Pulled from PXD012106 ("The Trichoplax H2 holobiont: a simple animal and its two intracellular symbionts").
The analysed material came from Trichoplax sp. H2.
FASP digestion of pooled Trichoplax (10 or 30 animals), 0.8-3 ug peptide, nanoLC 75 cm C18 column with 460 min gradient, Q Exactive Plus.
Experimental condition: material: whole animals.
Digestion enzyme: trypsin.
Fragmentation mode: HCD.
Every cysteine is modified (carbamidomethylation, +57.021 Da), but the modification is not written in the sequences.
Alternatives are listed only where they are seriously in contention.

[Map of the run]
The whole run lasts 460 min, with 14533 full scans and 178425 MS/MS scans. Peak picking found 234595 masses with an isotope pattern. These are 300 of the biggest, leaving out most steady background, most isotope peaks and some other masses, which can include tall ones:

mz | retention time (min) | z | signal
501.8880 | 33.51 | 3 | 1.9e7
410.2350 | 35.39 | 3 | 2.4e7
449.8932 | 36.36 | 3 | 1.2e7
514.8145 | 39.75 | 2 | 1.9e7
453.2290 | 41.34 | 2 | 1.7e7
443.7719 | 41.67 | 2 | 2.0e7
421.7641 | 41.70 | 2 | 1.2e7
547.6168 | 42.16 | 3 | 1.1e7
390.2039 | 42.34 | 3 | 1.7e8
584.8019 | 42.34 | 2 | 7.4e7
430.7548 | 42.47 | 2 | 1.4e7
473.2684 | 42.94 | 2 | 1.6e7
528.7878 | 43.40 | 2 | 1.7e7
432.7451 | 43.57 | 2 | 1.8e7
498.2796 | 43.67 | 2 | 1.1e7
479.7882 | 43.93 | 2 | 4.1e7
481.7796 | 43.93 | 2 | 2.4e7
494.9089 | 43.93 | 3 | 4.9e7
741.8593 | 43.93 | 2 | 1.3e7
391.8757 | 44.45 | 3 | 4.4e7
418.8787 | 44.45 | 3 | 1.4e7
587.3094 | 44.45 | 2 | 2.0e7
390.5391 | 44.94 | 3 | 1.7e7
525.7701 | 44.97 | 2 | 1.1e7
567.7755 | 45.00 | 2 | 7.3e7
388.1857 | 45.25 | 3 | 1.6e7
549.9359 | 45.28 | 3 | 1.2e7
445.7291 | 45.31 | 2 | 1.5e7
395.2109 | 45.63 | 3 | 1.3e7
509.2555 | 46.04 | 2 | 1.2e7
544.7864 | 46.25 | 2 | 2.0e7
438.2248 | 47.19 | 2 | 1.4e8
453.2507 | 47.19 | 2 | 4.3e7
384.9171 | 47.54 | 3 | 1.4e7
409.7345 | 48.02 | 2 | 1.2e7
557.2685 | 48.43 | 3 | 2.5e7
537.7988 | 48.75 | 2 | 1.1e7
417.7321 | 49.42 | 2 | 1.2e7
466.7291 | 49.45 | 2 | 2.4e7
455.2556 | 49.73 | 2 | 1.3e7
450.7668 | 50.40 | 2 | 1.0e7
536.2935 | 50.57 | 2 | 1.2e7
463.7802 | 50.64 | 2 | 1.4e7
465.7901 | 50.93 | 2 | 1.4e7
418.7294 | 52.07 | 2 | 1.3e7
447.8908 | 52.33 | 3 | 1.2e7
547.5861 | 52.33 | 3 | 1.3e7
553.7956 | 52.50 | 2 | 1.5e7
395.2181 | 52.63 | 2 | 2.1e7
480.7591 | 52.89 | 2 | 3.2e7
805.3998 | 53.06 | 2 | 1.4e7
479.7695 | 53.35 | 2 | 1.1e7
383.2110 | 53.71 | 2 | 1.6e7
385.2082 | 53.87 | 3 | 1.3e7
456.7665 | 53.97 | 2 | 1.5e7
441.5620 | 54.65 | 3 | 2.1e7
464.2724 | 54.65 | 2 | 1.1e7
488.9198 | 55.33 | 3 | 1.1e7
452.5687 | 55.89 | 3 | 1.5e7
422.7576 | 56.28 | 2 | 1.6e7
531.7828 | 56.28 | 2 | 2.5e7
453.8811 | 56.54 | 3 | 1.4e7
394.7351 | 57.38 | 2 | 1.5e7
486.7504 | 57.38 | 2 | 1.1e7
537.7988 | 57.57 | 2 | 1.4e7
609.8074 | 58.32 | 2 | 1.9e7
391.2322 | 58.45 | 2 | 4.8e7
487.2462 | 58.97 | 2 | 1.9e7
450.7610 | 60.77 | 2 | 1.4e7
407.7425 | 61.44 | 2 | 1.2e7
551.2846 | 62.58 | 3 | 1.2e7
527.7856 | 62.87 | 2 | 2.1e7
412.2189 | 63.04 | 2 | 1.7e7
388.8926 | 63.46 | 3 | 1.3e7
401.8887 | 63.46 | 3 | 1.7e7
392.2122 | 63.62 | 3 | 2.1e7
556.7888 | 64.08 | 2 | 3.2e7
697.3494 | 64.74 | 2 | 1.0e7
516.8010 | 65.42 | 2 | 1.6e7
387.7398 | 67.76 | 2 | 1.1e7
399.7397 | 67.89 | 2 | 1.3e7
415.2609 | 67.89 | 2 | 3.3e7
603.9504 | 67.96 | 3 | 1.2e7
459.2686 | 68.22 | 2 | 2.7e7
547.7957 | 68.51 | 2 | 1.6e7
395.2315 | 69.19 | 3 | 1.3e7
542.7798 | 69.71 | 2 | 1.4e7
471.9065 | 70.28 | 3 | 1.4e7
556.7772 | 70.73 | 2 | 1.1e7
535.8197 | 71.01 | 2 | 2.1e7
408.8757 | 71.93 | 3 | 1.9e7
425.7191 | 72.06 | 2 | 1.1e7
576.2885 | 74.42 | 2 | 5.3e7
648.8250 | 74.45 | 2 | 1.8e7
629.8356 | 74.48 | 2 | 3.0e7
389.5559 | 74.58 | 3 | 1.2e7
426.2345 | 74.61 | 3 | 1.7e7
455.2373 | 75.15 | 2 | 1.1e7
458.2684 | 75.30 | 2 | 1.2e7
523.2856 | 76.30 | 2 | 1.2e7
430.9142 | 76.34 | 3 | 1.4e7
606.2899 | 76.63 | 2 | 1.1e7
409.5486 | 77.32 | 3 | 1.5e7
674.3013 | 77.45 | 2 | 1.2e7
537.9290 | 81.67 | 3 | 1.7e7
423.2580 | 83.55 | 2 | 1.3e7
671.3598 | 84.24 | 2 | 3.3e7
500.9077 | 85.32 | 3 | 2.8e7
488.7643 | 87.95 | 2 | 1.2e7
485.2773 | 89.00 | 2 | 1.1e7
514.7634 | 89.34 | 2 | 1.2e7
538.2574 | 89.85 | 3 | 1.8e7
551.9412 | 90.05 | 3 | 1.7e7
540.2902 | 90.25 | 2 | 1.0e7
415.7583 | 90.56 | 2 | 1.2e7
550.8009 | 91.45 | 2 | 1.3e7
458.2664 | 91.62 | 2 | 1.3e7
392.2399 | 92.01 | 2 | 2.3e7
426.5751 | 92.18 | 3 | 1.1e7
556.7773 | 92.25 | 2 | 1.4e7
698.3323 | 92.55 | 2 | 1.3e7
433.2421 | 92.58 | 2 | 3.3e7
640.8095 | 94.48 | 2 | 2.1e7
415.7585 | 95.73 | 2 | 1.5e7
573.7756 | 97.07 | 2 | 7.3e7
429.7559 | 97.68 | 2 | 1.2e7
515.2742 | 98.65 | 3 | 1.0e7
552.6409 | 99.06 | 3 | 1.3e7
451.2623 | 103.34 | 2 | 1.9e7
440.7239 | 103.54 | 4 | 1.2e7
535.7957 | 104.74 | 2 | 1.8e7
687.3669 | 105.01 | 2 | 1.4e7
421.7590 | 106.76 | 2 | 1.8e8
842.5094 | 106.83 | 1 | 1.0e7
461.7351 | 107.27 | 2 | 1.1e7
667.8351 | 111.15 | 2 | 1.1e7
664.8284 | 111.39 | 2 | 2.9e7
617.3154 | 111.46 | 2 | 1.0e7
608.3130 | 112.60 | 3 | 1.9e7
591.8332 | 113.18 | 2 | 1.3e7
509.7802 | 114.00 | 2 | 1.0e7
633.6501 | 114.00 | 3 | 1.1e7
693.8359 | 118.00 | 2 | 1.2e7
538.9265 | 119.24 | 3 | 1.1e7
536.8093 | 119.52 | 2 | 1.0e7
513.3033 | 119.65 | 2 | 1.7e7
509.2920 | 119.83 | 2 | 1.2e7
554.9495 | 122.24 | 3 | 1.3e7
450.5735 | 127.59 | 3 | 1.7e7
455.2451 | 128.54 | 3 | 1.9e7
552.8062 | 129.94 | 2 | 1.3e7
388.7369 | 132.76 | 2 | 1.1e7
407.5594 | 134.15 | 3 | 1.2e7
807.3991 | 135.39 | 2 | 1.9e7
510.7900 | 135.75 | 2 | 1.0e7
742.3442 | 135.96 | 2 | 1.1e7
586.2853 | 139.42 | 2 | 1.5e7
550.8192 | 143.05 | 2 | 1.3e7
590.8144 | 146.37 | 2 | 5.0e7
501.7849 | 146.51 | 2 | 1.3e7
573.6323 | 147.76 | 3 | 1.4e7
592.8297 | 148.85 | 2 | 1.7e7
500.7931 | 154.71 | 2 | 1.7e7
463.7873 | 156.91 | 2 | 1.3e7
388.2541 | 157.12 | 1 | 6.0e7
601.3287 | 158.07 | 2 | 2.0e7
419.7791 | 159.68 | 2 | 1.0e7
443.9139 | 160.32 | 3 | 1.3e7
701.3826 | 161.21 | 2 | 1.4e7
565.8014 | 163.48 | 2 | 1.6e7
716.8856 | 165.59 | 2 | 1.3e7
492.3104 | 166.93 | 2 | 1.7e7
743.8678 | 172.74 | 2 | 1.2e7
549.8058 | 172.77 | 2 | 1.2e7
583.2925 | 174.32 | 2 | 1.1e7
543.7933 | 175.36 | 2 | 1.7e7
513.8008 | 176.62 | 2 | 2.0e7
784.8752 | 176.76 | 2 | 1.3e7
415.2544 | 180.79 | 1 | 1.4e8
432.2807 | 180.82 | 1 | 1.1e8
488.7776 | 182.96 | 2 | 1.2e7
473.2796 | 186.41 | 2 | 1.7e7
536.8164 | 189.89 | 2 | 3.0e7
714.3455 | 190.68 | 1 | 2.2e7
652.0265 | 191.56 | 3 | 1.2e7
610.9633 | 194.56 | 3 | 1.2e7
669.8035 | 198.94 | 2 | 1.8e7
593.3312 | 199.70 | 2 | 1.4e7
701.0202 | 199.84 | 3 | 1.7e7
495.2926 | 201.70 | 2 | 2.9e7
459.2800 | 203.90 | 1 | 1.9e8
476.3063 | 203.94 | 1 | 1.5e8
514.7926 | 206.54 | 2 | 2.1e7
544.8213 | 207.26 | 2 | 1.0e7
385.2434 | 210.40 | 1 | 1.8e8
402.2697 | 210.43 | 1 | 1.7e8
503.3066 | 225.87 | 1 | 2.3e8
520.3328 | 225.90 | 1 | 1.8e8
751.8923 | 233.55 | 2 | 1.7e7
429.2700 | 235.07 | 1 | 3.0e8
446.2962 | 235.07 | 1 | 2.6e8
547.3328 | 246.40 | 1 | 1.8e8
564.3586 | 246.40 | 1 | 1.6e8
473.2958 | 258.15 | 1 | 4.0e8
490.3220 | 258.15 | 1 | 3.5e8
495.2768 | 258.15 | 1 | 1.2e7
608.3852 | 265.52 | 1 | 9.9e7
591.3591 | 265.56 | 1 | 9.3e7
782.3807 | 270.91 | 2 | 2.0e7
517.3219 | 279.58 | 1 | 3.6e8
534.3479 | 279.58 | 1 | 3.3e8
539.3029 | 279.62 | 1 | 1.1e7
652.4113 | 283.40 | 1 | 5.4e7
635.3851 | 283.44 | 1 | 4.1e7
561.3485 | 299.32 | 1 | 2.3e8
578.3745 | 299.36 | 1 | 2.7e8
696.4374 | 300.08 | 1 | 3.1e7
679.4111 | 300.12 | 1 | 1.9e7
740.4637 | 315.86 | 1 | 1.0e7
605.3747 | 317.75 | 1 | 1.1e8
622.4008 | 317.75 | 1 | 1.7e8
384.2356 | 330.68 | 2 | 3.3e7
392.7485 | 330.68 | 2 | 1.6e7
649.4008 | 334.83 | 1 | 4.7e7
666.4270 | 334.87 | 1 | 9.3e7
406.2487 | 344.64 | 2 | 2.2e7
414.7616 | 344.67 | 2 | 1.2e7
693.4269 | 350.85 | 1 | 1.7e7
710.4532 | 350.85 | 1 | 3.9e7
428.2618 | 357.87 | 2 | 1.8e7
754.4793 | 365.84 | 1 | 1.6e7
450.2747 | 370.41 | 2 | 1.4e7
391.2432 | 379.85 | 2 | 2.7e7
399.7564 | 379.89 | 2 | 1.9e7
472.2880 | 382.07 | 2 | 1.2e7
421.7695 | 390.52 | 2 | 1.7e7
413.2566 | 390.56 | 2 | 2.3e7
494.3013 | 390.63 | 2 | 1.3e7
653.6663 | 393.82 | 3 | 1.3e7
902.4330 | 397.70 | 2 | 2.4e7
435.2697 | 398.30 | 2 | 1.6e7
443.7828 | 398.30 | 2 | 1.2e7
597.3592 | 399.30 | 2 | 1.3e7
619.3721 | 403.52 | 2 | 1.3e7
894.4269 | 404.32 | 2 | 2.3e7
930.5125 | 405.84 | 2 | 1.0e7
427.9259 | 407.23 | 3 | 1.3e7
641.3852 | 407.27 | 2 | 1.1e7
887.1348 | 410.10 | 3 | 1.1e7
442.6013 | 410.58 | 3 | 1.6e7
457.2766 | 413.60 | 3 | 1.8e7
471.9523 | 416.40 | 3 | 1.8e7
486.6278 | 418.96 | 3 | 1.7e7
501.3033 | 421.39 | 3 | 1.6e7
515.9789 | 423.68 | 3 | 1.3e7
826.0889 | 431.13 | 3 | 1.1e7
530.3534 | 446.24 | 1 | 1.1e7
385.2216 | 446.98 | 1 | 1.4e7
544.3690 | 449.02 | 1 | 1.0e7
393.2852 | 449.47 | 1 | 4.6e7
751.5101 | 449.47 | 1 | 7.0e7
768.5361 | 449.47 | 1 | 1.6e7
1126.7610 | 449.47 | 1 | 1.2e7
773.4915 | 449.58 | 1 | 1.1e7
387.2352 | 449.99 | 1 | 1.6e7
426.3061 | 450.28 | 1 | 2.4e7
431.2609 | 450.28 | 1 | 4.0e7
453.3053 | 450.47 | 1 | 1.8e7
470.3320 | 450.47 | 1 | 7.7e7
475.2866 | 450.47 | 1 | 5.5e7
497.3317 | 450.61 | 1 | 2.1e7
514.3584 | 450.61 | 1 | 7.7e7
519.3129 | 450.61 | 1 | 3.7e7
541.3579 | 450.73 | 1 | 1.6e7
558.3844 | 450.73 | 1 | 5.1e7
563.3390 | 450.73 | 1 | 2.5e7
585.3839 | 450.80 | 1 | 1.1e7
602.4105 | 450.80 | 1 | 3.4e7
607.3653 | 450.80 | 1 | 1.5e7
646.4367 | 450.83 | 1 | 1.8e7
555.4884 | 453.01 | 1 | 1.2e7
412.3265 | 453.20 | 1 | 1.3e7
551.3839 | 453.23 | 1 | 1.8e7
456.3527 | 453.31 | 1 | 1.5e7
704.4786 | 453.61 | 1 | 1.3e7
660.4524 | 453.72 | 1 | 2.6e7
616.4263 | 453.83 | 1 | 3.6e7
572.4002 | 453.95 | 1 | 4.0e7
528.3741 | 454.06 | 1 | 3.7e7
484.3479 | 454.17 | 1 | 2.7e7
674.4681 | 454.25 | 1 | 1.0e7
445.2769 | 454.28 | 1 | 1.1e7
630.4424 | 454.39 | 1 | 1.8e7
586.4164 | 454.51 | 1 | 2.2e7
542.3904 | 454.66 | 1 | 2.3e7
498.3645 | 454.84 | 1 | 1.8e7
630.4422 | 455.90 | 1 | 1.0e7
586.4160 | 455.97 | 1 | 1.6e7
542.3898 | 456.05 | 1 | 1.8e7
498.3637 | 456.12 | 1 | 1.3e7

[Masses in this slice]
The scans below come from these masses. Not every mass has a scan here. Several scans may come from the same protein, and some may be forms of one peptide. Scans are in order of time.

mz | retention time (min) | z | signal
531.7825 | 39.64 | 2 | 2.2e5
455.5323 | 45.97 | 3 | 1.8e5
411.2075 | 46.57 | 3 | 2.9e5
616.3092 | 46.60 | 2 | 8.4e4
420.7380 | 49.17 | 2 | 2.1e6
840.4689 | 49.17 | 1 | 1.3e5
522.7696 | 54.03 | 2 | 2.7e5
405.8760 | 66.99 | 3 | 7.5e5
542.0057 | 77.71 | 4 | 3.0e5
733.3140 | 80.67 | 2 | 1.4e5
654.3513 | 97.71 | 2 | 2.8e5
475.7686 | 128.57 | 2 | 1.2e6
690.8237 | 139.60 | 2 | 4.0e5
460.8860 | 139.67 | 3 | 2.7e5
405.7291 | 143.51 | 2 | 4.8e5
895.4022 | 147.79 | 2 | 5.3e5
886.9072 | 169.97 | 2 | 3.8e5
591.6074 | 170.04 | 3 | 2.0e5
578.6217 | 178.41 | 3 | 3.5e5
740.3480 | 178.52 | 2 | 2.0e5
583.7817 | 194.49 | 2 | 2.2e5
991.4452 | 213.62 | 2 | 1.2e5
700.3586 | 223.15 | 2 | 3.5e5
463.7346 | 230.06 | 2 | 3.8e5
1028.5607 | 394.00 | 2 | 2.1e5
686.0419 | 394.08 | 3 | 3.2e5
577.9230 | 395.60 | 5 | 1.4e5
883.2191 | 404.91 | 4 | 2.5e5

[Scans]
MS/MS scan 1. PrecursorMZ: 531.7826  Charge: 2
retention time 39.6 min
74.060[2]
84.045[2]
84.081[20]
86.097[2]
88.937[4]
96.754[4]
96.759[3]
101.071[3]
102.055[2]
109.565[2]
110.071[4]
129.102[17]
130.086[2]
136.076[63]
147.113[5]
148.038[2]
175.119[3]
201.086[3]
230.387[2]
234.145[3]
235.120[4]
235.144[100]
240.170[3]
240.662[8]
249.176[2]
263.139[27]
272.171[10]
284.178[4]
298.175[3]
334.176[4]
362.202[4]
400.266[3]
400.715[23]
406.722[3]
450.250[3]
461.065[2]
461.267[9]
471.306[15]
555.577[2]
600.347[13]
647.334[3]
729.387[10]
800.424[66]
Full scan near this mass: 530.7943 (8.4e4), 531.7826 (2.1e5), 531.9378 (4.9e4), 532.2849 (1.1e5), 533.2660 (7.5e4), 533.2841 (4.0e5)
Proposed peptide: YVAEEAKPR
Probability: 0.99
Alternatives: none close
Protein: Uncharacterized protein (TRIADDRAFT_27419, B3S1B7, Trichoplax adhaerens)
Fragment ions:
- Imm-E-H2O, 84.045
- Imm-K-NH3, 84.081
- Imm-E, 102.055
- Imm-Y, 136.076
- y1, 175.119
- int AE, 201.086
- a2, 235.144
- b2, 263.139
- y2, 272.171
- b3, 334.176
- y3, 400.266
- y7 2+, 400.715
- y8 2+, 450.250
- y4, 471.306
- y5, 600.347
- y6, 729.387
- y7, 800.424

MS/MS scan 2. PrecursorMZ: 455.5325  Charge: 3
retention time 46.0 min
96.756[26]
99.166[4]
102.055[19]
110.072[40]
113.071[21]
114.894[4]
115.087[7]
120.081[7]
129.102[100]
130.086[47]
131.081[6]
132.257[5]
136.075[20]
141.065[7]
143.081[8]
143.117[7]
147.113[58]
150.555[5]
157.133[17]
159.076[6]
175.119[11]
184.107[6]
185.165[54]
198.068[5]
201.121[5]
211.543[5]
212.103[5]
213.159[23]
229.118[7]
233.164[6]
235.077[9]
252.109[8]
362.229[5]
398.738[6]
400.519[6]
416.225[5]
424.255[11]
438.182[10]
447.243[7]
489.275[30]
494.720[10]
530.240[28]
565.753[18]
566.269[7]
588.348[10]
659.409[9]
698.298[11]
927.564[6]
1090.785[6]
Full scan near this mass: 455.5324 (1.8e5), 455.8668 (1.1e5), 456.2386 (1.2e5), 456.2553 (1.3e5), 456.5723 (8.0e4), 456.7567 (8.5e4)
Proposed peptide: M[+15.9949]SAAIDHSEMEK
Probability: 0.90
Alternatives: none close
Protein: E1 ubiquitin-activating enzyme (TRIADDRAFT_25768, B3RWM5, Trichoplax adhaerens)
Fragment ions:
- Imm-E, 102.055
- Imm-H, 110.072
- y1-H2O, 129.102
- y1-NH3, 130.086
- y1, 147.113
- b2, 235.077
- y7 2+, 438.182
- y8 2+, 494.720
- y9 2+, 530.240
- y10 2+, 565.753

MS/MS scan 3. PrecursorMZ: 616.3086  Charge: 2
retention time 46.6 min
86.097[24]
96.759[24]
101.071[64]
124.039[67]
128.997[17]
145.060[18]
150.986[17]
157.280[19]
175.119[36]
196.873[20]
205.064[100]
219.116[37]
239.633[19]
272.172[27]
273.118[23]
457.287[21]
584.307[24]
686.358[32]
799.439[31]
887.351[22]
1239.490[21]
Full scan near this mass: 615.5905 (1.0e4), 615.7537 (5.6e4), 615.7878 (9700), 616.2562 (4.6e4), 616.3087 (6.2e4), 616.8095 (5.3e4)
Proposed peptide: GM[+15.9949]VELNDGKPR
Probability: 0.99
Alternatives: none close
Protein: E1 ubiquitin-activating enzyme (TRIADDRAFT_25768, B3RWM5, Trichoplax adhaerens)
Fragment ions:
- Imm-L/I, 86.097
- y1, 175.119
- b2, 205.064
- y2, 272.172
- y4, 457.287
- p-CH4SO 2+, 584.307
- y6, 686.358
- y7, 799.439

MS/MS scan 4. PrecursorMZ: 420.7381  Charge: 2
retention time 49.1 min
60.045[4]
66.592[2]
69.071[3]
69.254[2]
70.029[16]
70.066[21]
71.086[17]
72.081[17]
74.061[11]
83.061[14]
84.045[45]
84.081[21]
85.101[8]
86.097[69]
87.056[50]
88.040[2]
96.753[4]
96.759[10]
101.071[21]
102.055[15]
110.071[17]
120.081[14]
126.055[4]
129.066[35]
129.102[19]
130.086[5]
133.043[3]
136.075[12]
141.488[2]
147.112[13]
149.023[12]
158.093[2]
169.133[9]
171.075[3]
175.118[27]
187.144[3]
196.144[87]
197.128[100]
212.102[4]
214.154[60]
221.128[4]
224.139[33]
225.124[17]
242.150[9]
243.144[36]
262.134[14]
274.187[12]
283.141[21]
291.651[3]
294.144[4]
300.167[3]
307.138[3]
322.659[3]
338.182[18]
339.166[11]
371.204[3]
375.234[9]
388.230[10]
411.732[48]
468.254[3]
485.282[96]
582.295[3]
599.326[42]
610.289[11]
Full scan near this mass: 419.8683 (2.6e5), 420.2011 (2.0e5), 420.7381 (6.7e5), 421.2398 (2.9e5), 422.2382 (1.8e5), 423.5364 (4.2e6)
Proposed peptide: QINPNVR
Probability: 0.99
Alternatives: none close
Protein: E1 ubiquitin-activating enzyme (TRIADDRAFT_25768, B3RWM5, Trichoplax adhaerens)
Fragment ions:
- Imm-P, 70.066
- Imm-V, 72.081
- Imm-Q-NH3, 84.045
- Imm-L/I, 86.097
- Imm-N, 87.056
- a1, 101.071
- y1-NH3, 158.093
- y1, 175.118
- int NP, 212.102
- a2, 214.154
- b2-H2O, 224.139
- b2-NH3, 225.124
- b2, 242.150
- y4 2+, 243.144
- y2, 274.187
- y5-NH3 2+, 291.651
- y5 2+, 300.167
- b3-H2O, 338.182
- b3-NH3, 339.166
- y3-NH3, 371.204
- y3, 388.230
- p-H2O 2+, 411.732
- y4-NH3, 468.254
- y4, 485.282
- y5-NH3, 582.295
- y5, 599.326

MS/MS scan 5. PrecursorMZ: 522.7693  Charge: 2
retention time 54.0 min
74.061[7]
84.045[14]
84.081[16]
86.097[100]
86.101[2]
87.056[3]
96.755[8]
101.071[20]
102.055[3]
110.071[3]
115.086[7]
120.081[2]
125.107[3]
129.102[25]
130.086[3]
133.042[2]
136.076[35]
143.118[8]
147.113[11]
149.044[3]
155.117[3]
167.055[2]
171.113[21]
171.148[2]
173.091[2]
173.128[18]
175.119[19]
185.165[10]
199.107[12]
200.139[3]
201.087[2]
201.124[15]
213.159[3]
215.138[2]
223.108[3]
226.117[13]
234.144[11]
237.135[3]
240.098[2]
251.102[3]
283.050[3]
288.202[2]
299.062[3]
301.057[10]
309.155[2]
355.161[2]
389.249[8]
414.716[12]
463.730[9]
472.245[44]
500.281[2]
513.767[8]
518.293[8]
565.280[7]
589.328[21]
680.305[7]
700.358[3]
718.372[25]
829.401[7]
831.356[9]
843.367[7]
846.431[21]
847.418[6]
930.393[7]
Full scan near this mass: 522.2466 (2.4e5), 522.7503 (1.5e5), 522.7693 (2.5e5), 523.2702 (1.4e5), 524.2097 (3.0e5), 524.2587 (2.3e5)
Proposed peptide: TPQEAETLR
Probability: 0.99
Alternatives: none close
Protein: AAA+ ATPase domain-containing protein (TRIADDRAFT_59929, B3S6U2, Trichoplax adhaerens)
Fragment ions:
- a1, 74.061
- Imm-E-H2O, 84.045
- Imm-L/I, 86.097
- Imm-Q, 101.071
- Imm-E, 102.055
- a2, 171.113
- int EA-CO, 173.091
- y1, 175.119
- b2, 199.107
- int EA, 201.087
- int TL, 215.138
- int PQ, 226.117
- y2, 288.202
- b3-H2O, 309.155
- int PQE, 355.161
- y3, 389.249
- y7-H2O 2+, 414.716
- y8-NH3 2+, 463.730
- y8 2+, 472.245
- y4-H2O, 500.281
- p-H2O 2+, 513.767
- y4, 518.293
- y5, 589.328
- y6-H2O, 700.358
- y6, 718.372
- y7-NH3, 829.401
- y7, 846.431

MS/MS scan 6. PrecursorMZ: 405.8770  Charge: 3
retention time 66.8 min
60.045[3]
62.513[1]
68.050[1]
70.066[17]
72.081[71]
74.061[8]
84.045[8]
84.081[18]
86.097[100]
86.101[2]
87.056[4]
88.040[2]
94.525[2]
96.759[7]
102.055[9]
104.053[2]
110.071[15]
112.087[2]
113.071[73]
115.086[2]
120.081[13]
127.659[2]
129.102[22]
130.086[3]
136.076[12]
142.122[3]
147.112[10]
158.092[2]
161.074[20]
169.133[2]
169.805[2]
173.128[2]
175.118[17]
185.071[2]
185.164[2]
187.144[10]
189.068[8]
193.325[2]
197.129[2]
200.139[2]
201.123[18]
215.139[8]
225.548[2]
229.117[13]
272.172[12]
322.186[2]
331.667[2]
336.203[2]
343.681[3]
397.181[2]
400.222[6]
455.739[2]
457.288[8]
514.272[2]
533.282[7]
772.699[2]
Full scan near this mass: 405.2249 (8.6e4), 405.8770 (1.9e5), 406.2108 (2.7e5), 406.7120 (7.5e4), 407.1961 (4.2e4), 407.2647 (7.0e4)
Relative to scan 3, this peptide measures about 15.99 Da lighter. Shared peaks include that scan's y1, y2 and y4. Shifted by that mass: that scan's b2 to 189.068.
Proposed peptide: GMVELNDGKPR
Probability: 0.98
Alternatives: none close
Protein: E1 ubiquitin-activating enzyme (TRIADDRAFT_25768, B3RWM5, Trichoplax adhaerens)
Fragment ions:
- Imm-P, 70.066
- Imm-V, 72.081
- Imm-E-H2O, 84.045
- Imm-K-NH3, 84.081
- Imm-L/I, 86.097
- Imm-N, 87.056
- Imm-D, 88.040
- Imm-E, 102.055
- Imm-M, 104.053
- Imm-R-NH3, 112.087
- y1-NH3, 158.092
- a2, 161.074
- y1, 175.118
- b2, 189.068
- int VE-CO, 201.123
- int VE, 229.117
- y2, 272.172
- y6 2+, 343.681
- y7 2+, 400.222
- y8-H2O 2+, 455.739
- y4, 457.288
- y9 2+, 514.272

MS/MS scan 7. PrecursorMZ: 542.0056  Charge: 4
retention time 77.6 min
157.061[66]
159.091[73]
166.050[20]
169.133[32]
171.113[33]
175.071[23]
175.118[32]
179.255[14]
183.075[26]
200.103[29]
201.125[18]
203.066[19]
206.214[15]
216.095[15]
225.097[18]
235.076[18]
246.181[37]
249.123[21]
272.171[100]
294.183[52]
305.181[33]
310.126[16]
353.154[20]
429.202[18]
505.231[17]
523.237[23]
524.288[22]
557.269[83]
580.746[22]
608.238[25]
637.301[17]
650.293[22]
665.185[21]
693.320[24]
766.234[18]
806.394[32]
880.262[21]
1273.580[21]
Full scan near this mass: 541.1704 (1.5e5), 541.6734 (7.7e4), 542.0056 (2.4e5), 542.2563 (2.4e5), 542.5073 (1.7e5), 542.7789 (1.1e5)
Proposed peptide: AQQSHSGPVLDSSWQHDGTK
Probability: 0.90
Alternatives: none close
Protein: Uncharacterized protein (TRIADDRAFT_27419, B3S1B7, Trichoplax adhaerens)
Fragment ions:
- Imm-W, 159.091
- b2-NH3, 183.075
- b2, 200.103
- y3, 305.181
- int QSH, 353.154
- y9 2+, 523.237
- y5, 557.269
- y10 2+, 580.746
- y11 2+, 637.301
- y11, 1273.580

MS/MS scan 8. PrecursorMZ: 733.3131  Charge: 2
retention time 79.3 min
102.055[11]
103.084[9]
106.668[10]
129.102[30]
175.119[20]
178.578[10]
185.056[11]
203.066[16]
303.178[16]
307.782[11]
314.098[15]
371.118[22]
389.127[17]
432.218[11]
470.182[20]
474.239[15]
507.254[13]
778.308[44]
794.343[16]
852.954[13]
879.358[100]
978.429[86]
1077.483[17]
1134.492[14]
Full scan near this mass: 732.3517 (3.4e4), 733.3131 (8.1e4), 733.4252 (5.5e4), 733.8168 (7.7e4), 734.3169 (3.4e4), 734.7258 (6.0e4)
Proposed peptide: DSEGVVTCADEQR
Probability: 0.99
Alternatives: none close
Protein: E1 ubiquitin-activating enzyme (TRIADDRAFT_25768, B3RWM5, Trichoplax adhaerens)
Fragment ions:
- Imm-E, 102.055
- y1, 175.119
- b2-H2O, 185.056
- b2, 203.066
- y2, 303.178
- b3-H2O, 314.098
- b4-H2O, 371.118
- b4, 389.127
- y3, 432.218
- b5-H2O, 470.182
- y6, 778.308
- y7, 879.358
- y8, 978.429
- y9, 1077.483

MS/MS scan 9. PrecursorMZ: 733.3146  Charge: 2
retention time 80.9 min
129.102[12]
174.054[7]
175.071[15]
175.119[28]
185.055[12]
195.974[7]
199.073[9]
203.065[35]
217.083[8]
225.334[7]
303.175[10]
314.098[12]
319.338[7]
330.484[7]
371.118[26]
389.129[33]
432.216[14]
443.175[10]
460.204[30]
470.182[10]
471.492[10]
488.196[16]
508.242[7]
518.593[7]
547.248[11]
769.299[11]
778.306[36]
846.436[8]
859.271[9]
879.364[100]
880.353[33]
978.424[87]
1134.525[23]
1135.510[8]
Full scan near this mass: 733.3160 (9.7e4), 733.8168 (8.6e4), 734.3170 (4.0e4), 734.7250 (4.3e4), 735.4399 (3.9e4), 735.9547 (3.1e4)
The same precursor as scan 8, but 2 min later. Shared peaks include scan 8's b2, b4, y1, y2, y3, y6, y7 and y8.
Proposed peptide: DSEGVVTCADEQR
Probability: 0.99
Alternatives: none close
Protein: E1 ubiquitin-activating enzyme (TRIADDRAFT_25768, B3RWM5, Trichoplax adhaerens)
Fragment ions:
- a2, 175.071
- y1, 175.119
- b2-H2O, 185.055
- b2, 203.065
- int SE, 217.083
- y2, 303.175
- b3-H2O, 314.098
- b4-H2O, 371.118
- b4, 389.129
- y3, 432.216
- a5, 460.204
- b5-H2O, 470.182
- b5, 488.196
- y4, 547.248
- y6, 778.306
- y7, 879.364
- y8, 978.424
- y10, 1134.525

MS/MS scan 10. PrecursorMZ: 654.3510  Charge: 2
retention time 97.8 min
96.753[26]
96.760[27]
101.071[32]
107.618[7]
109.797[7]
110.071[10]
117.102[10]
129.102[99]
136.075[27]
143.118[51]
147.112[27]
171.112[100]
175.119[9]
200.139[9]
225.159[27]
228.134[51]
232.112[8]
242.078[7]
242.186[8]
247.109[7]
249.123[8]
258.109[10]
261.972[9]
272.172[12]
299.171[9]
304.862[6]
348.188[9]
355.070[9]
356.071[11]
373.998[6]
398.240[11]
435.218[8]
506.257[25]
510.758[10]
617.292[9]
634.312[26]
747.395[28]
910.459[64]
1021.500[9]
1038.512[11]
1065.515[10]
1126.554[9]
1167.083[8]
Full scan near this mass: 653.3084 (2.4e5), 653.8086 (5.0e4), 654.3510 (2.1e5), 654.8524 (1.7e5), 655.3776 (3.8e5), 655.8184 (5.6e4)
Proposed peptide: VAVQYIQASNSK
Probability: 0.99
Alternatives: none close
Protein: Uncharacterized protein (TRIADDRAFT_27419, B3S1B7, Trichoplax adhaerens)
Fragment ions:
- Imm-Q, 101.071
- y1-H2O, 129.102
- Imm-Y, 136.075
- a2, 143.118
- y1, 147.112
- b2, 171.112
- int VQ-CO, 200.139
- int VQ, 228.134
- a3, 242.186
- int AVQ, 299.171
- y3, 348.188
- b4, 398.240
- y4, 435.218
- y5, 506.257
- y9-H2O 2+, 510.758
- y6-NH3, 617.292
- y6, 634.312
- y7, 747.395
- y8, 910.459
- y9-NH3, 1021.500
- y9, 1038.512

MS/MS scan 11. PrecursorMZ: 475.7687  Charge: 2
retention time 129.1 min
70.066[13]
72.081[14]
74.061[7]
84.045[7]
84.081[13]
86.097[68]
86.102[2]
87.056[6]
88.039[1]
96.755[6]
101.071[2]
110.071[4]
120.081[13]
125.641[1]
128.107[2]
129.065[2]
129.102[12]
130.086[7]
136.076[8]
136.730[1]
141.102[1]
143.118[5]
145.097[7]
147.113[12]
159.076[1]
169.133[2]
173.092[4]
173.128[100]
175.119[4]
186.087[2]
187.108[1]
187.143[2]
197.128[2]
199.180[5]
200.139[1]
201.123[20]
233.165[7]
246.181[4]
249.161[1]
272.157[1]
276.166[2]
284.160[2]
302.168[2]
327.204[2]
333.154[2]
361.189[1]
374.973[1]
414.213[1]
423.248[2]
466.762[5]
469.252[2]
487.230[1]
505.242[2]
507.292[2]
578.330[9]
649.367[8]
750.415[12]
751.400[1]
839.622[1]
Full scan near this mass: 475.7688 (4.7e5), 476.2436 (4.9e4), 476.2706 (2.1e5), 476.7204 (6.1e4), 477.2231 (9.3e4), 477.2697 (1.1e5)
Proposed peptide: SLTAANFVK
Probability: 0.99
Alternatives: none close
Protein: E1 ubiquitin-activating enzyme (TRIADDRAFT_25768, B3RWM5, Trichoplax adhaerens)
Fragment ions:
- Imm-V, 72.081
- Imm-T, 74.061
- Imm-K-NH3, 84.081
- Imm-L/I, 86.097
- Imm-N, 87.056
- Imm-F, 120.081
- y1-H2O, 129.102
- y1-NH3, 130.086
- int TA-CO, 145.097
- y1, 147.113
- int TA, 173.092
- a2, 173.128
- int AN, 186.087
- b2, 201.123
- y2, 246.181
- b3-H2O, 284.160
- b3, 302.168
- int ANF, 333.154
- int NFV, 361.189
- y8-H2O 2+, 423.248
- p-H2O 2+, 466.762
- y4, 507.292
- y5, 578.330
- y6, 649.367
- y7, 750.415

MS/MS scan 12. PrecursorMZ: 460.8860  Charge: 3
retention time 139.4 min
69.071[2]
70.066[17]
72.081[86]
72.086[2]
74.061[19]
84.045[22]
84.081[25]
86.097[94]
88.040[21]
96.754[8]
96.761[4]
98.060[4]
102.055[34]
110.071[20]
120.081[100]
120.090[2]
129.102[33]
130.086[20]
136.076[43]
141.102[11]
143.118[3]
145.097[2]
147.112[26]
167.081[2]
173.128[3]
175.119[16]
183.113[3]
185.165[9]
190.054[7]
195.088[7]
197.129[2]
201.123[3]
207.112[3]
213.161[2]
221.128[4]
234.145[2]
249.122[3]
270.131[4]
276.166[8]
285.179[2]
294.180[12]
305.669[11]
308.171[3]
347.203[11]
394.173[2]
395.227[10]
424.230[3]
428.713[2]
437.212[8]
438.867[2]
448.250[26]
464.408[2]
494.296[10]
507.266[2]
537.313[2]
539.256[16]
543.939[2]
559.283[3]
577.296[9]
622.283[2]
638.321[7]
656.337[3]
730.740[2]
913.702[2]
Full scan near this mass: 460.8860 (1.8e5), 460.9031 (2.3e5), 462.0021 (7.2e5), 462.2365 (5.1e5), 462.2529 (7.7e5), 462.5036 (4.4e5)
Proposed peptide: HGLEDGDYVTFK
Probability: 0.99
Alternatives: none close
Protein: E1 ubiquitin-activating enzyme (TRIADDRAFT_25768, B3RWM5, Trichoplax adhaerens)
Fragment ions:
- Imm-V, 72.081
- y1 2+, 74.061
- Imm-E-H2O, 84.045
- Imm-K-NH3, 84.081
- Imm-L/I, 86.097
- Imm-D, 88.040
- Imm-E, 102.055
- Imm-H, 110.071
- Imm-F, 120.081
- y1-H2O, 129.102
- y1-NH3, 130.086
- Imm-Y, 136.076
- y1, 147.112
- int VT-CO, 173.128
- int VT-H2O, 183.113
- b2, 195.088
- int VT, 201.123
- int TF-CO, 221.128
- int TF, 249.122
- y2, 294.180
- b3, 308.171
- y3, 395.227
- b4, 437.212
- y4, 494.296

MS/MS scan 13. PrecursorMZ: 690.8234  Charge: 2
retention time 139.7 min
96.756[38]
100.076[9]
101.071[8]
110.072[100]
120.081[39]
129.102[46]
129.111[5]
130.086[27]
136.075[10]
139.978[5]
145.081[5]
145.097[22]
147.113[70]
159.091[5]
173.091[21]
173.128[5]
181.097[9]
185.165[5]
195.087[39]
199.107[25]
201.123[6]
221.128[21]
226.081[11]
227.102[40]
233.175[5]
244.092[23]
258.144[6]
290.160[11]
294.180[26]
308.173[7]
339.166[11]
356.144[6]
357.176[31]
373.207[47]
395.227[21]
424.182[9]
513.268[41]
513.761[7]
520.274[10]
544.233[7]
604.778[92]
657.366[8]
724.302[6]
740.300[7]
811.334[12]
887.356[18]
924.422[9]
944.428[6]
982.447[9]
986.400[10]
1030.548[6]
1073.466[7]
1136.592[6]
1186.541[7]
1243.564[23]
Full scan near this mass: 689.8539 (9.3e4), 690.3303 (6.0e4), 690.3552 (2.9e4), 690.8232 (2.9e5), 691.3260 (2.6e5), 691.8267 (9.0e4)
The same neutral mass as scan 12, in a different charge state and at about the same time. Recurring here: scan 12's b2, b3, y1, y2 and y3.
Proposed peptide: HGLEDGDYVTFK
Probability: 0.99
Alternatives: none close
Protein: E1 ubiquitin-activating enzyme (TRIADDRAFT_25768, B3RWM5, Trichoplax adhaerens)
Fragment ions:
- Imm-H, 110.072
- Imm-F, 120.081
- y1-H2O, 129.102
- y1-NH3, 130.086
- Imm-Y, 136.075
- y1, 147.113
- int VT-CO, 173.128
- b2, 195.087
- int VT, 201.123
- b3-H2O, 290.160
- y2, 294.180
- b3, 308.173
- y3, 395.227
- b10 2+, 544.233
- y5, 657.366
- b7, 724.302
- b8, 887.356
- y8, 944.428
- y9, 1073.466
- y10, 1186.541
- y11, 1243.564

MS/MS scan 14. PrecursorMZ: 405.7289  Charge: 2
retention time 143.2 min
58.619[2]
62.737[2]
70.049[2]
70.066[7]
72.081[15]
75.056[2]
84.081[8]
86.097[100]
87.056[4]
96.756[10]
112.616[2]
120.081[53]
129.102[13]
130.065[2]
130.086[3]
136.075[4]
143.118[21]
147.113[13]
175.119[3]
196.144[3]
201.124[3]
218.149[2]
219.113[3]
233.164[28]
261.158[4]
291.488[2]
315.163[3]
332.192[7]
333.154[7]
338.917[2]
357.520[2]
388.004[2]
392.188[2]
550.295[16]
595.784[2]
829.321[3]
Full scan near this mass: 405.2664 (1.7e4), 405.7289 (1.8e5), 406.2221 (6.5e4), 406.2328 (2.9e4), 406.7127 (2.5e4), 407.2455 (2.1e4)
Proposed peptide: LFAFNAK
Probability: 0.95
Alternatives: none close
Protein: E1 ubiquitin-activating enzyme (TRIADDRAFT_25768, B3RWM5, Trichoplax adhaerens)
Fragment ions:
- Imm-K-NH3, 84.081
- Imm-L/I, 86.097
- Imm-N, 87.056
- Imm-F, 120.081
- y1-H2O, 129.102
- y1-NH3, 130.086
- y1, 147.113
- y2-NH3, 201.124
- y2, 218.149
- int FA, 219.113
- a2, 233.164
- b2, 261.158
- y3-NH3, 315.163
- b3, 332.192
- int AFN, 333.154
- y5, 550.295

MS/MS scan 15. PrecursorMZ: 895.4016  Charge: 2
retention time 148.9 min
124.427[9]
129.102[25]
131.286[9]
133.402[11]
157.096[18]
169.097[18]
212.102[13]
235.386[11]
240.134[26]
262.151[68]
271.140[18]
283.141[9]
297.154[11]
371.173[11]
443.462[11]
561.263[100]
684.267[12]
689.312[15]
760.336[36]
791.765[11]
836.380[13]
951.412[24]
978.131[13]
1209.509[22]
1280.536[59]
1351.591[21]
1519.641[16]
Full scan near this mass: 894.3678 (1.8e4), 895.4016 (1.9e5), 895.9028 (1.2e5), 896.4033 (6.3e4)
Proposed peptide: GVNPAAAEEDFQPSDSR
Probability: 0.99
Alternatives: none close
Protein: E1 ubiquitin-activating enzyme (TRIADDRAFT_25768, B3RWM5, Trichoplax adhaerens)
Fragment ions:
- a2, 129.102
- b2, 157.096
- int PA, 169.097
- int NP, 212.102
- int PAA, 240.134
- y2, 262.151
- b3, 271.140
- int NPA, 283.141
- y5, 561.263
- y6, 689.312
- y14 2+, 760.336
- y7, 836.380
- y8, 951.412
- y10, 1209.509
- y11, 1280.536
- y12, 1351.591
- y14, 1519.641

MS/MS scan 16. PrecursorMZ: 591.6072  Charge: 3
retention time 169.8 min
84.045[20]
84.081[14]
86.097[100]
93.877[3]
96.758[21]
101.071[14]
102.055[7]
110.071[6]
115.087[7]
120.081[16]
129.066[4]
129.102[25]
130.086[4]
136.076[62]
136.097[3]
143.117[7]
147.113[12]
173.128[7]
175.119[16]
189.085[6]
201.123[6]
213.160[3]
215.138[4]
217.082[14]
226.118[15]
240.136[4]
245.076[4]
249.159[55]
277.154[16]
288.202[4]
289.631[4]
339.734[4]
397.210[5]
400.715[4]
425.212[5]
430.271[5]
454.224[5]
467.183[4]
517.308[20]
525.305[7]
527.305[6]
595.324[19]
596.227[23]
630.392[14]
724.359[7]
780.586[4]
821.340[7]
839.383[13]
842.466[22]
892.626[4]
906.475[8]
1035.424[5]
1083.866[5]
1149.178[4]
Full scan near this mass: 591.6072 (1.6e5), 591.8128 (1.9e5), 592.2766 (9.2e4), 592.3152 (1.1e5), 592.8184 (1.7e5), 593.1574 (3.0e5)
Proposed peptide: [+42.0106]-TDHAEPQIDEGLYSR
Probability: 0.99
Alternatives: none close
Protein: E1 ubiquitin-activating enzyme (TRIADDRAFT_25768, B3RWM5, Trichoplax adhaerens)
Fragment ions:
- Imm-E-H2O, 84.045
- Imm-L/I, 86.097
- Imm-Q, 101.071
- Imm-E, 102.055
- Imm-H, 110.071
- Imm-Y, 136.076
- y1, 175.119
- y3, 425.212
- b4, 467.183
- y5, 595.324
- b5, 596.227
- y6, 724.359
- b7, 821.340
- y7, 839.383

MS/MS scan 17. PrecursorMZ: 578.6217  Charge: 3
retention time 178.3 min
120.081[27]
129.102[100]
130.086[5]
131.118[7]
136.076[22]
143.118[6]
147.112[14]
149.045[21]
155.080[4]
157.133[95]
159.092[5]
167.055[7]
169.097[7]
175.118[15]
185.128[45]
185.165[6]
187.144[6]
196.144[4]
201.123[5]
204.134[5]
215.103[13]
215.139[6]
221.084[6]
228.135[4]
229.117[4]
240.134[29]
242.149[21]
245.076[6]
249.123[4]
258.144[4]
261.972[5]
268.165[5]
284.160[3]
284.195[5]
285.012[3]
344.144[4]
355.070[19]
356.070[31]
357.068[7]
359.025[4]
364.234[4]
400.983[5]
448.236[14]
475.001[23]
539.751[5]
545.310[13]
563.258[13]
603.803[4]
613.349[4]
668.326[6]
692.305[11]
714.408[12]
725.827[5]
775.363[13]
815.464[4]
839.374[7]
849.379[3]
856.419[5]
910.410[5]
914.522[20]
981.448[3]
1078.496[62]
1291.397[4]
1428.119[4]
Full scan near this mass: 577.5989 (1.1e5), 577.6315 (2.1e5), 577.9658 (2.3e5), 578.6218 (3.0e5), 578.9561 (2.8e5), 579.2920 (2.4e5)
Proposed peptide: ALVDEKPAAFEDCLR
Probability: 0.99
Alternatives: none close
Protein: E1 ubiquitin-activating enzyme (TRIADDRAFT_25768, B3RWM5, Trichoplax adhaerens)
Fragment ions:
- Imm-F, 120.081
- a2, 157.133
- y1, 175.118
- b2, 185.128
- int PAA, 240.134
- b3, 284.195
- int VDE, 344.144
- y3, 448.236
- y9 2+, 539.751
- y4, 563.258
- y10 2+, 603.803
- y11 2+, 668.326
- y5, 692.305
- y12 2+, 725.827
- y13 2+, 775.363
- y6, 839.374
- y7, 910.410
- y8, 981.448
- y9, 1078.496

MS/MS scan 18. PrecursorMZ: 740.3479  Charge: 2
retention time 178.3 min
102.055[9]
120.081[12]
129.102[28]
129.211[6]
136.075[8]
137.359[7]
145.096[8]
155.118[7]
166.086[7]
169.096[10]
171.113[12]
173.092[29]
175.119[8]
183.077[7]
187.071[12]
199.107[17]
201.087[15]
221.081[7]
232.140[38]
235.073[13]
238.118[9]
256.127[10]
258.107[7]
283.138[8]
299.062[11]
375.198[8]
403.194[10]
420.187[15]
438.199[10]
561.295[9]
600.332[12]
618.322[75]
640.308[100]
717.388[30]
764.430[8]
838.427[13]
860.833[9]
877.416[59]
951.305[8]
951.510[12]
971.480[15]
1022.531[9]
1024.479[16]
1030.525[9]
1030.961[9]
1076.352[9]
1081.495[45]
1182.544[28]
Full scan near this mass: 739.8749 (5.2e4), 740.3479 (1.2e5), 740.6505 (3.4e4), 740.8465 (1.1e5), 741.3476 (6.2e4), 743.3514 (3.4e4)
Proposed peptide: EAPTGFCVGSIEGR
Probability: 0.99
Alternatives: none close
Protein: Uncharacterized protein (TRIADDRAFT_27419, B3S1B7, Trichoplax adhaerens)
Fragment ions:
- a1, 102.055
- Imm-F, 120.081
- int AP, 169.096
- int PT-CO, 171.113
- a2, 173.092
- y1, 175.119
- b2-H2O, 183.077
- int EG, 187.071
- int PT, 199.107
- b2, 201.087
- y2, 232.140
- int PTG-H2O, 238.118
- int PTG, 256.127
- int PTGF, 403.194
- b5-H2O, 438.199
- y5, 561.295
- y6, 618.322
- y12 2+, 640.308
- y7, 717.388
- y8, 877.416
- y9, 1024.479
- y10, 1081.495
- y11, 1182.544

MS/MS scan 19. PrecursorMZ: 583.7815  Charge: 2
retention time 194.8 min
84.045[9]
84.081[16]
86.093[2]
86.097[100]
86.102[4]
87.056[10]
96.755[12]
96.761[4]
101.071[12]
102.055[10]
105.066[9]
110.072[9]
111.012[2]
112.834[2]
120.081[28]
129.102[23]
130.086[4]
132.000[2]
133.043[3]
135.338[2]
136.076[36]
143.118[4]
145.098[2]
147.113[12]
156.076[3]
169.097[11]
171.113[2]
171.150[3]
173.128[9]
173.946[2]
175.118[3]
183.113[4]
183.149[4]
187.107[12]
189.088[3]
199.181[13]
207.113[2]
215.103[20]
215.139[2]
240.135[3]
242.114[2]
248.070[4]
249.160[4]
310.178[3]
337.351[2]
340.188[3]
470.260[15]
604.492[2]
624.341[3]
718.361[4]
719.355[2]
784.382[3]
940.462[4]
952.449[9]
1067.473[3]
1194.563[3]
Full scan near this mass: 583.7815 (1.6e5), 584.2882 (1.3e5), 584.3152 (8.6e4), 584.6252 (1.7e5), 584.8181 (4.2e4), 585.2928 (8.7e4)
Proposed peptide: VDSFDDDLLK
Probability: 0.90
Alternatives: none close
Protein: E1 ubiquitin-activating enzyme (TRIADDRAFT_25768, B3RWM5, Trichoplax adhaerens)
Fragment ions:
- Imm-K-NH3, 84.081
- Imm-L/I, 86.097
- Imm-F, 120.081
- y1-H2O, 129.102
- y1-NH3, 130.086
- y1, 147.113
- a2, 187.107
- b2, 215.103
- y6, 718.361
- y8, 952.449
- y9, 1067.473

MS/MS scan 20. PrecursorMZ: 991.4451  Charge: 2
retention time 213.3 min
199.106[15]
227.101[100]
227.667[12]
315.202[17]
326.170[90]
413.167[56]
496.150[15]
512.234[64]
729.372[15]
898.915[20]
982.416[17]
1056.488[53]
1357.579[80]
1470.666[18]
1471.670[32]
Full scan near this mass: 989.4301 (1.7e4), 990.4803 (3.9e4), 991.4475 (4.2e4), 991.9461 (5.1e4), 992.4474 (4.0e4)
Proposed peptide: DAPEVLGDEPDDADLDAPK
Probability: 0.90
Alternatives: none close
Protein: AAA+ ATPase domain-containing protein (TRIADDRAFT_59929, B3S6U2, Trichoplax adhaerens)
Fragment ions:
- int PE-CO, 199.106
- int PE, 227.101
- y3, 315.202
- int PEV, 326.170
- b4, 413.167
- b5, 512.234
- y7, 729.372
- y10, 1056.488
- y13, 1357.579
- y14, 1470.666
- y14 M+1, 1471.670

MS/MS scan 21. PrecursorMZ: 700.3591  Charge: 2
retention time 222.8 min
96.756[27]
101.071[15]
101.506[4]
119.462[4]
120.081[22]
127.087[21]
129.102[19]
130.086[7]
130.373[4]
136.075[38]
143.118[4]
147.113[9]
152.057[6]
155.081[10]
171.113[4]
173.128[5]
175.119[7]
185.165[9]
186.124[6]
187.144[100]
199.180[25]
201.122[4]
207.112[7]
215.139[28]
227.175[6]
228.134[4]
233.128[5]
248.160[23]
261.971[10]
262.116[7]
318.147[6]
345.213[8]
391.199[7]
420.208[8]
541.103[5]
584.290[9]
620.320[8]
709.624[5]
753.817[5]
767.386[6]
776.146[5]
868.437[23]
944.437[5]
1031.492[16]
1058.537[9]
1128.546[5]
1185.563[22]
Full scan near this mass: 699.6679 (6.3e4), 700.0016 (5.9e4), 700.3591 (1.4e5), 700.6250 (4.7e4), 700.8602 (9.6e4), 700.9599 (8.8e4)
Proposed peptide: TLGPYTFSIGDTK
Probability: 0.99
Alternatives: none close
Protein: E1 ubiquitin-activating enzyme (TRIADDRAFT_25768, B3RWM5, Trichoplax adhaerens)
Fragment ions:
- Imm-F, 120.081
- int GP-CO, 127.087
- y1-H2O, 129.102
- y1-NH3, 130.086
- Imm-Y, 136.075
- int LG-CO, 143.118
- y1, 147.113
- int GP, 155.081
- int LG, 171.113
- int SI-CO, 173.128
- a2, 187.144
- int SI, 201.122
- b2, 215.139
- y2, 248.160
- y4, 420.208
- y11-H2O 2+, 584.290
- y6, 620.320
- y7, 767.386
- y8, 868.437
- y9, 1031.492
- y10, 1128.546
- y11, 1185.563

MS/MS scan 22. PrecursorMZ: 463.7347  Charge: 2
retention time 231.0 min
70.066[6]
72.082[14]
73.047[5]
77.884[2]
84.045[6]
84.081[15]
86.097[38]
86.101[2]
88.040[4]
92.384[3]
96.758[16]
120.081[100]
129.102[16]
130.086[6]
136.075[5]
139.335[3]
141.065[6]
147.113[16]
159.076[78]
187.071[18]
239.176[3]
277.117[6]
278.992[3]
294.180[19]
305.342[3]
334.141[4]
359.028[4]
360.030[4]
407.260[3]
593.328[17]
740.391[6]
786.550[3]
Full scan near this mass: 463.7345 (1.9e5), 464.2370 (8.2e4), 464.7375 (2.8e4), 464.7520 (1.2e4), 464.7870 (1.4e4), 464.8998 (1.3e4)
Proposed peptide: DAFEGLFK
Probability: 0.99
Alternatives: none close
Protein: E1 ubiquitin-activating enzyme (TRIADDRAFT_25768, B3RWM5, Trichoplax adhaerens)
Fragment ions:
- Imm-E-H2O, 84.045
- Imm-K-NH3, 84.081
- Imm-L/I, 86.097
- a1, 88.040
- Imm-F, 120.081
- y1-H2O, 129.102
- y1-NH3, 130.086
- y1, 147.113
- a2, 159.076
- b2, 187.071
- int FE, 277.117
- y2, 294.180
- b3, 334.141
- y3, 407.260
- y5, 593.328
- y6, 740.391

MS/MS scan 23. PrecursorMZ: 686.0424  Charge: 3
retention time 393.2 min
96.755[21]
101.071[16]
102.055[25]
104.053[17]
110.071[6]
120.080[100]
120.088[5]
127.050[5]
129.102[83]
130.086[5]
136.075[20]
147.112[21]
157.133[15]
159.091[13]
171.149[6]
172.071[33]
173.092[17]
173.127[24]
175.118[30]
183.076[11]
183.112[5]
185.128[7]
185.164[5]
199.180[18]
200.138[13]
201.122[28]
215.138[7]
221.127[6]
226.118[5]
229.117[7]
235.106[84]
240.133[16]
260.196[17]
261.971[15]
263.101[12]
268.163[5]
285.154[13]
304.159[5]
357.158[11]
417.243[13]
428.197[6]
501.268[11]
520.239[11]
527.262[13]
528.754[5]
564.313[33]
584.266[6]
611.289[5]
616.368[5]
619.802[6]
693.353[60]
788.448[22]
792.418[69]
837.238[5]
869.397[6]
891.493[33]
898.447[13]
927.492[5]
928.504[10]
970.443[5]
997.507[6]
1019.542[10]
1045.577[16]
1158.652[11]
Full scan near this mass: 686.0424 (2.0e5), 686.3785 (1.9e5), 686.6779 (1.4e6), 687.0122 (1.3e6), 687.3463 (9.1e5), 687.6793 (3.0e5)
Proposed peptide: GNLSPMQAVIGSITAQEVLK
Probability: 0.90
Alternatives: none close
Protein: E1 ubiquitin-activating enzyme (TRIADDRAFT_25768, B3RWM5, Trichoplax adhaerens)
Fragment ions:
- Imm-Q, 101.071
- Imm-E, 102.055
- Imm-M, 104.053
- y1-H2O, 129.102
- y1-NH3, 130.086
- y1, 147.112
- b2, 172.071
- y2, 260.196
- b3, 285.154
- y5, 616.368
- y7, 788.448
- b9, 898.447
- y10, 1045.577
Probably mixed in: DFKEKDFEQVVEFIER (3+), giving y1 175.118, b2 263.101, y2 304.159, y3 417.243, b4 520.239, y4 564.313, y5 693.353, y6 792.418, y7 891.493, y8 1019.542

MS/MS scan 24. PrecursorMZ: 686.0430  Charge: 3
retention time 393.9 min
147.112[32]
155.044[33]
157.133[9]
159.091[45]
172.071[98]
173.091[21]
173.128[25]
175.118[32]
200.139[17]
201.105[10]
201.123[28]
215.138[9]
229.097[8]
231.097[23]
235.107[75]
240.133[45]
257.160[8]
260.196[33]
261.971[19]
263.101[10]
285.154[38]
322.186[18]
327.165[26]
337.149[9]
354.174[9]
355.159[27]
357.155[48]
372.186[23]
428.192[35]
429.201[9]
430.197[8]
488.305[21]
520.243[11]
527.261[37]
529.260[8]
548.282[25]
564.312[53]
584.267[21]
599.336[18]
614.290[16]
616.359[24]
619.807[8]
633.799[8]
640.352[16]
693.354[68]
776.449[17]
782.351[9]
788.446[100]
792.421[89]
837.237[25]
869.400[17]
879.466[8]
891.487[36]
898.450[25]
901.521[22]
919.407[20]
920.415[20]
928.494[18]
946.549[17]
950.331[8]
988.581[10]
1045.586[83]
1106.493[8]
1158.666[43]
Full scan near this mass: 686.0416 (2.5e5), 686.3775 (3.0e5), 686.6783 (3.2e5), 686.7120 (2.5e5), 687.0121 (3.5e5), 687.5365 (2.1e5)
Same precursor as scan 23. Shared peaks include scan 23's b2, b3, y1, y2, y5, y7 and y10.
Proposed peptide: GNLSPMQAVIGSITAQEVLK
Probability: 0.99
Alternatives: none close
Protein: E1 ubiquitin-activating enzyme (TRIADDRAFT_25768, B3RWM5, Trichoplax adhaerens)
Fragment ions:
- y1, 147.112
- b2-NH3, 155.044
- b2, 172.071
- a3, 257.160
- y2, 260.196
- b3, 285.154
- b4-H2O, 354.174
- b4-NH3, 355.159
- int PMQ, 357.155
- b4, 372.186
- int PMQA, 428.192
- y4, 488.305
- int PMQAV, 527.261
- y5-NH3, 599.336
- y5, 616.359
- b8-NH3, 782.351
- y7, 788.446
- y10, 1045.586
- y11, 1158.666
Probably mixed in: DFKEKDFEQVVEFIER (3+), giving y1 175.118, b2 263.101, y4 564.312, y5 693.354, y6 792.421, y7 891.487

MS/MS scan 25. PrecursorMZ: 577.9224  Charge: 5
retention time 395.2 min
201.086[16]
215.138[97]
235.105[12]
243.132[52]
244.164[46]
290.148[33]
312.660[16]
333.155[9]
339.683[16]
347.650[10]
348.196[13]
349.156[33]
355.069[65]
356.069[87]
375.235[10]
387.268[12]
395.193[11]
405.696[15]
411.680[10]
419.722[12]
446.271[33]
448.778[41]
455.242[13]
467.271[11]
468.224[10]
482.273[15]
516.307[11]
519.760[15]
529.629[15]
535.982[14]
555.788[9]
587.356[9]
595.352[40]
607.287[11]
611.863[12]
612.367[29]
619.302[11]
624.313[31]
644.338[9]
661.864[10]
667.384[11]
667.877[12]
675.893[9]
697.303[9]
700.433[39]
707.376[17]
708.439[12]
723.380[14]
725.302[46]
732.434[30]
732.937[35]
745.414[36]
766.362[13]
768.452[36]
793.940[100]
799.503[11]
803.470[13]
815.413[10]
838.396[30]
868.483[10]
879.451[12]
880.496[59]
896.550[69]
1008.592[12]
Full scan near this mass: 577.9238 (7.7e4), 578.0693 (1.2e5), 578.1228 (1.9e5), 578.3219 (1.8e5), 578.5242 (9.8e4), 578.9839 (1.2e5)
Proposed peptide: LEAARPALEEAEAALQTIKPSHIATVR
Probability: 0.90
Alternatives: none close
Protein: AAA+ ATPase domain-containing protein (TRIADDRAFT_59929, B3S6U2, Trichoplax adhaerens)
Fragment ions:
- a2, 215.138
- b2, 243.132
- y3, 375.235
- y4, 446.271
- y15 3+, 535.982
- y11 2+, 611.863
- y12-NH3 2+, 667.384
- y12 2+, 675.893
- y13 2+, 732.434
- y13 2+ M+1, 732.937
- y15 2+, 803.470
- y8, 880.496
- y9, 1008.592

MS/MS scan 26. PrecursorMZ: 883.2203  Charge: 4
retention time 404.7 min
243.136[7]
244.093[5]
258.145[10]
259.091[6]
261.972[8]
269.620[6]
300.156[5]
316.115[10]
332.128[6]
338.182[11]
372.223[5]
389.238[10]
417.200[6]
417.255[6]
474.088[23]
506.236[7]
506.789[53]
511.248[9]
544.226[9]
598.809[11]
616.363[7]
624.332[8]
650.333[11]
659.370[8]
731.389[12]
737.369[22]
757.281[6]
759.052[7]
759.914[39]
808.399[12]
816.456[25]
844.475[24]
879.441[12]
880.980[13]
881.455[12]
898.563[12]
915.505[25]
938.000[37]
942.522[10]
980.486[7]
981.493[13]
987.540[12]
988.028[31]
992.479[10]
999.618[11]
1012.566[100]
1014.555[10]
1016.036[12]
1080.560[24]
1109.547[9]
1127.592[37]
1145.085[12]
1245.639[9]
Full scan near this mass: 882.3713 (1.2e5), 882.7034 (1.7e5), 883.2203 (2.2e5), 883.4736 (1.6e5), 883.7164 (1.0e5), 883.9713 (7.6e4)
Proposed peptide: SHLEDSLSLGRPLLIENVGEELDPALDNILEK with an M+1 precursor
Probability: 0.99
Alternatives: none close
Protein: AAA+ ATPase domain-containing protein (TRIADDRAFT_59929, B3S6U2, Trichoplax adhaerens)
Fragment ions:
- int EN, 244.093
- y2-H2O, 258.145
- int EE, 259.091
- int ALD, 300.156
- int GEE, 316.115
- b3, 338.182
- y3, 389.238
- y9 2+, 506.789
- b10-H2O 2+, 511.248
- y5, 616.363
- int PALDNI, 624.332
- y6, 731.389
- b14 2+, 759.914
- b15 2+, 816.456
- y7, 844.475
- b16 2+, 880.980
- y8, 915.505
- b17 2+, 938.000
- b18 2+, 987.540
- y9, 1012.566
- b19 2+, 1016.036
- b20 2+, 1080.560
- y10, 1127.592
- b21 2+, 1145.085

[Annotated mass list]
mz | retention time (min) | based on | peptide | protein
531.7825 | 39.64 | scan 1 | YVAEEAKPR | Uncharacterized protein (B3S1B7)
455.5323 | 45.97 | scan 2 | M[+15.9949]SAAIDHSEMEK | E1 ubiquitin-activating enzyme (B3RWM5)
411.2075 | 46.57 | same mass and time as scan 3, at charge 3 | GM[+15.9949]VELNDGKPR | E1 ubiquitin-activating enzyme (B3RWM5)
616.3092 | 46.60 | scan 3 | GM[+15.9949]VELNDGKPR | E1 ubiquitin-activating enzyme (B3RWM5)
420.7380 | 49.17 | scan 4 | QINPNVR | E1 ubiquitin-activating enzyme (B3RWM5)
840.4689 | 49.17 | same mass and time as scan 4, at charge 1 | QINPNVR | E1 ubiquitin-activating enzyme (B3RWM5)
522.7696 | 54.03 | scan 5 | TPQEAETLR | AAA+ ATPase domain-containing protein (B3S6U2)
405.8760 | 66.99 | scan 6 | GMVELNDGKPR | E1 ubiquitin-activating enzyme (B3RWM5)
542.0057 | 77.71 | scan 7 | AQQSHSGPVLDSSWQHDGTK | Uncharacterized protein (B3S1B7)
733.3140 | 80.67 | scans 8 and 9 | DSEGVVTCADEQR | E1 ubiquitin-activating enzyme (B3RWM5)
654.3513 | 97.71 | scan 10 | VAVQYIQASNSK | Uncharacterized protein (B3S1B7)
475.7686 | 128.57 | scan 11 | SLTAANFVK | E1 ubiquitin-activating enzyme (B3RWM5)
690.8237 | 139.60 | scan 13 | HGLEDGDYVTFK | E1 ubiquitin-activating enzyme (B3RWM5)
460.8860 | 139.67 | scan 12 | HGLEDGDYVTFK | E1 ubiquitin-activating enzyme (B3RWM5)
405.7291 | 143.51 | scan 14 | LFAFNAK | E1 ubiquitin-activating enzyme (B3RWM5)
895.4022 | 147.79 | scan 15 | GVNPAAAEEDFQPSDSR | E1 ubiquitin-activating enzyme (B3RWM5)
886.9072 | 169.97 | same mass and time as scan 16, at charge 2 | [+42.0106]-TDHAEPQIDEGLYSR | E1 ubiquitin-activating enzyme (B3RWM5)
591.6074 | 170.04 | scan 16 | [+42.0106]-TDHAEPQIDEGLYSR | E1 ubiquitin-activating enzyme (B3RWM5)
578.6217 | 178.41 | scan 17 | ALVDEKPAAFEDCLR | E1 ubiquitin-activating enzyme (B3RWM5)
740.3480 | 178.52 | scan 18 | EAPTGFCVGSIEGR | Uncharacterized protein (B3S1B7)
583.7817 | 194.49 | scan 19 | VDSFDDDLLK | E1 ubiquitin-activating enzyme (B3RWM5)
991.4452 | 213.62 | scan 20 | DAPEVLGDEPDDADLDAPK | AAA+ ATPase domain-containing protein (B3S6U2)
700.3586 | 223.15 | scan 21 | TLGPYTFSIGDTK | E1 ubiquitin-activating enzyme (B3RWM5)
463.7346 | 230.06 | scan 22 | DAFEGLFK | E1 ubiquitin-activating enzyme (B3RWM5)
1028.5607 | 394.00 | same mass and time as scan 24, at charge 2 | GNLSPMQAVIGSITAQEVLK | E1 ubiquitin-activating enzyme (B3RWM5)
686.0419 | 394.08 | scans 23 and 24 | GNLSPMQAVIGSITAQEVLK | E1 ubiquitin-activating enzyme (B3RWM5)
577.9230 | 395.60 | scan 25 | LEAARPALEEAEAALQTIKPSHIATVR | AAA+ ATPase domain-containing protein (B3S6U2)
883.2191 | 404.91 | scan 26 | SHLEDSLSLGRPLLIENVGEELDPALDNILEK with an M+1 precursor | AAA+ ATPase domain-containing protein (B3S6U2)

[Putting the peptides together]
- Scans 1, 7, 10 and 18: 4 peptides of Uncharacterized protein (TRIADDRAFT_27419, B3S1B7, Trichoplax adhaerens). These scans cover residues 75-94, 211-236 and 339-347 of its 350 residues.
- Scans 2, 3, 4, 6, 8, 9, 11, 12, 13, 14, 15, 16, 17, 19, 21, 22, 23 and 24: 14 peptides of E1 ubiquitin-activating enzyme (TRIADDRAFT_25768, B3RWM5, Trichoplax adhaerens). These scans cover residues 2-16, 186-210, 214-224, 228-240, 332-368, 391-407, 486-501, 607-614, 651-665 and 775-786 of its 1016 residues.
- Scans 5, 20, 25 and 26: 4 peptides of AAA+ ATPase domain-containing protein (TRIADDRAFT_59929, B3S6U2, Trichoplax adhaerens). These scans cover residues 2482-2490, 2935-2953, 3342-3368 and 3694-3725 of its 4684 residues.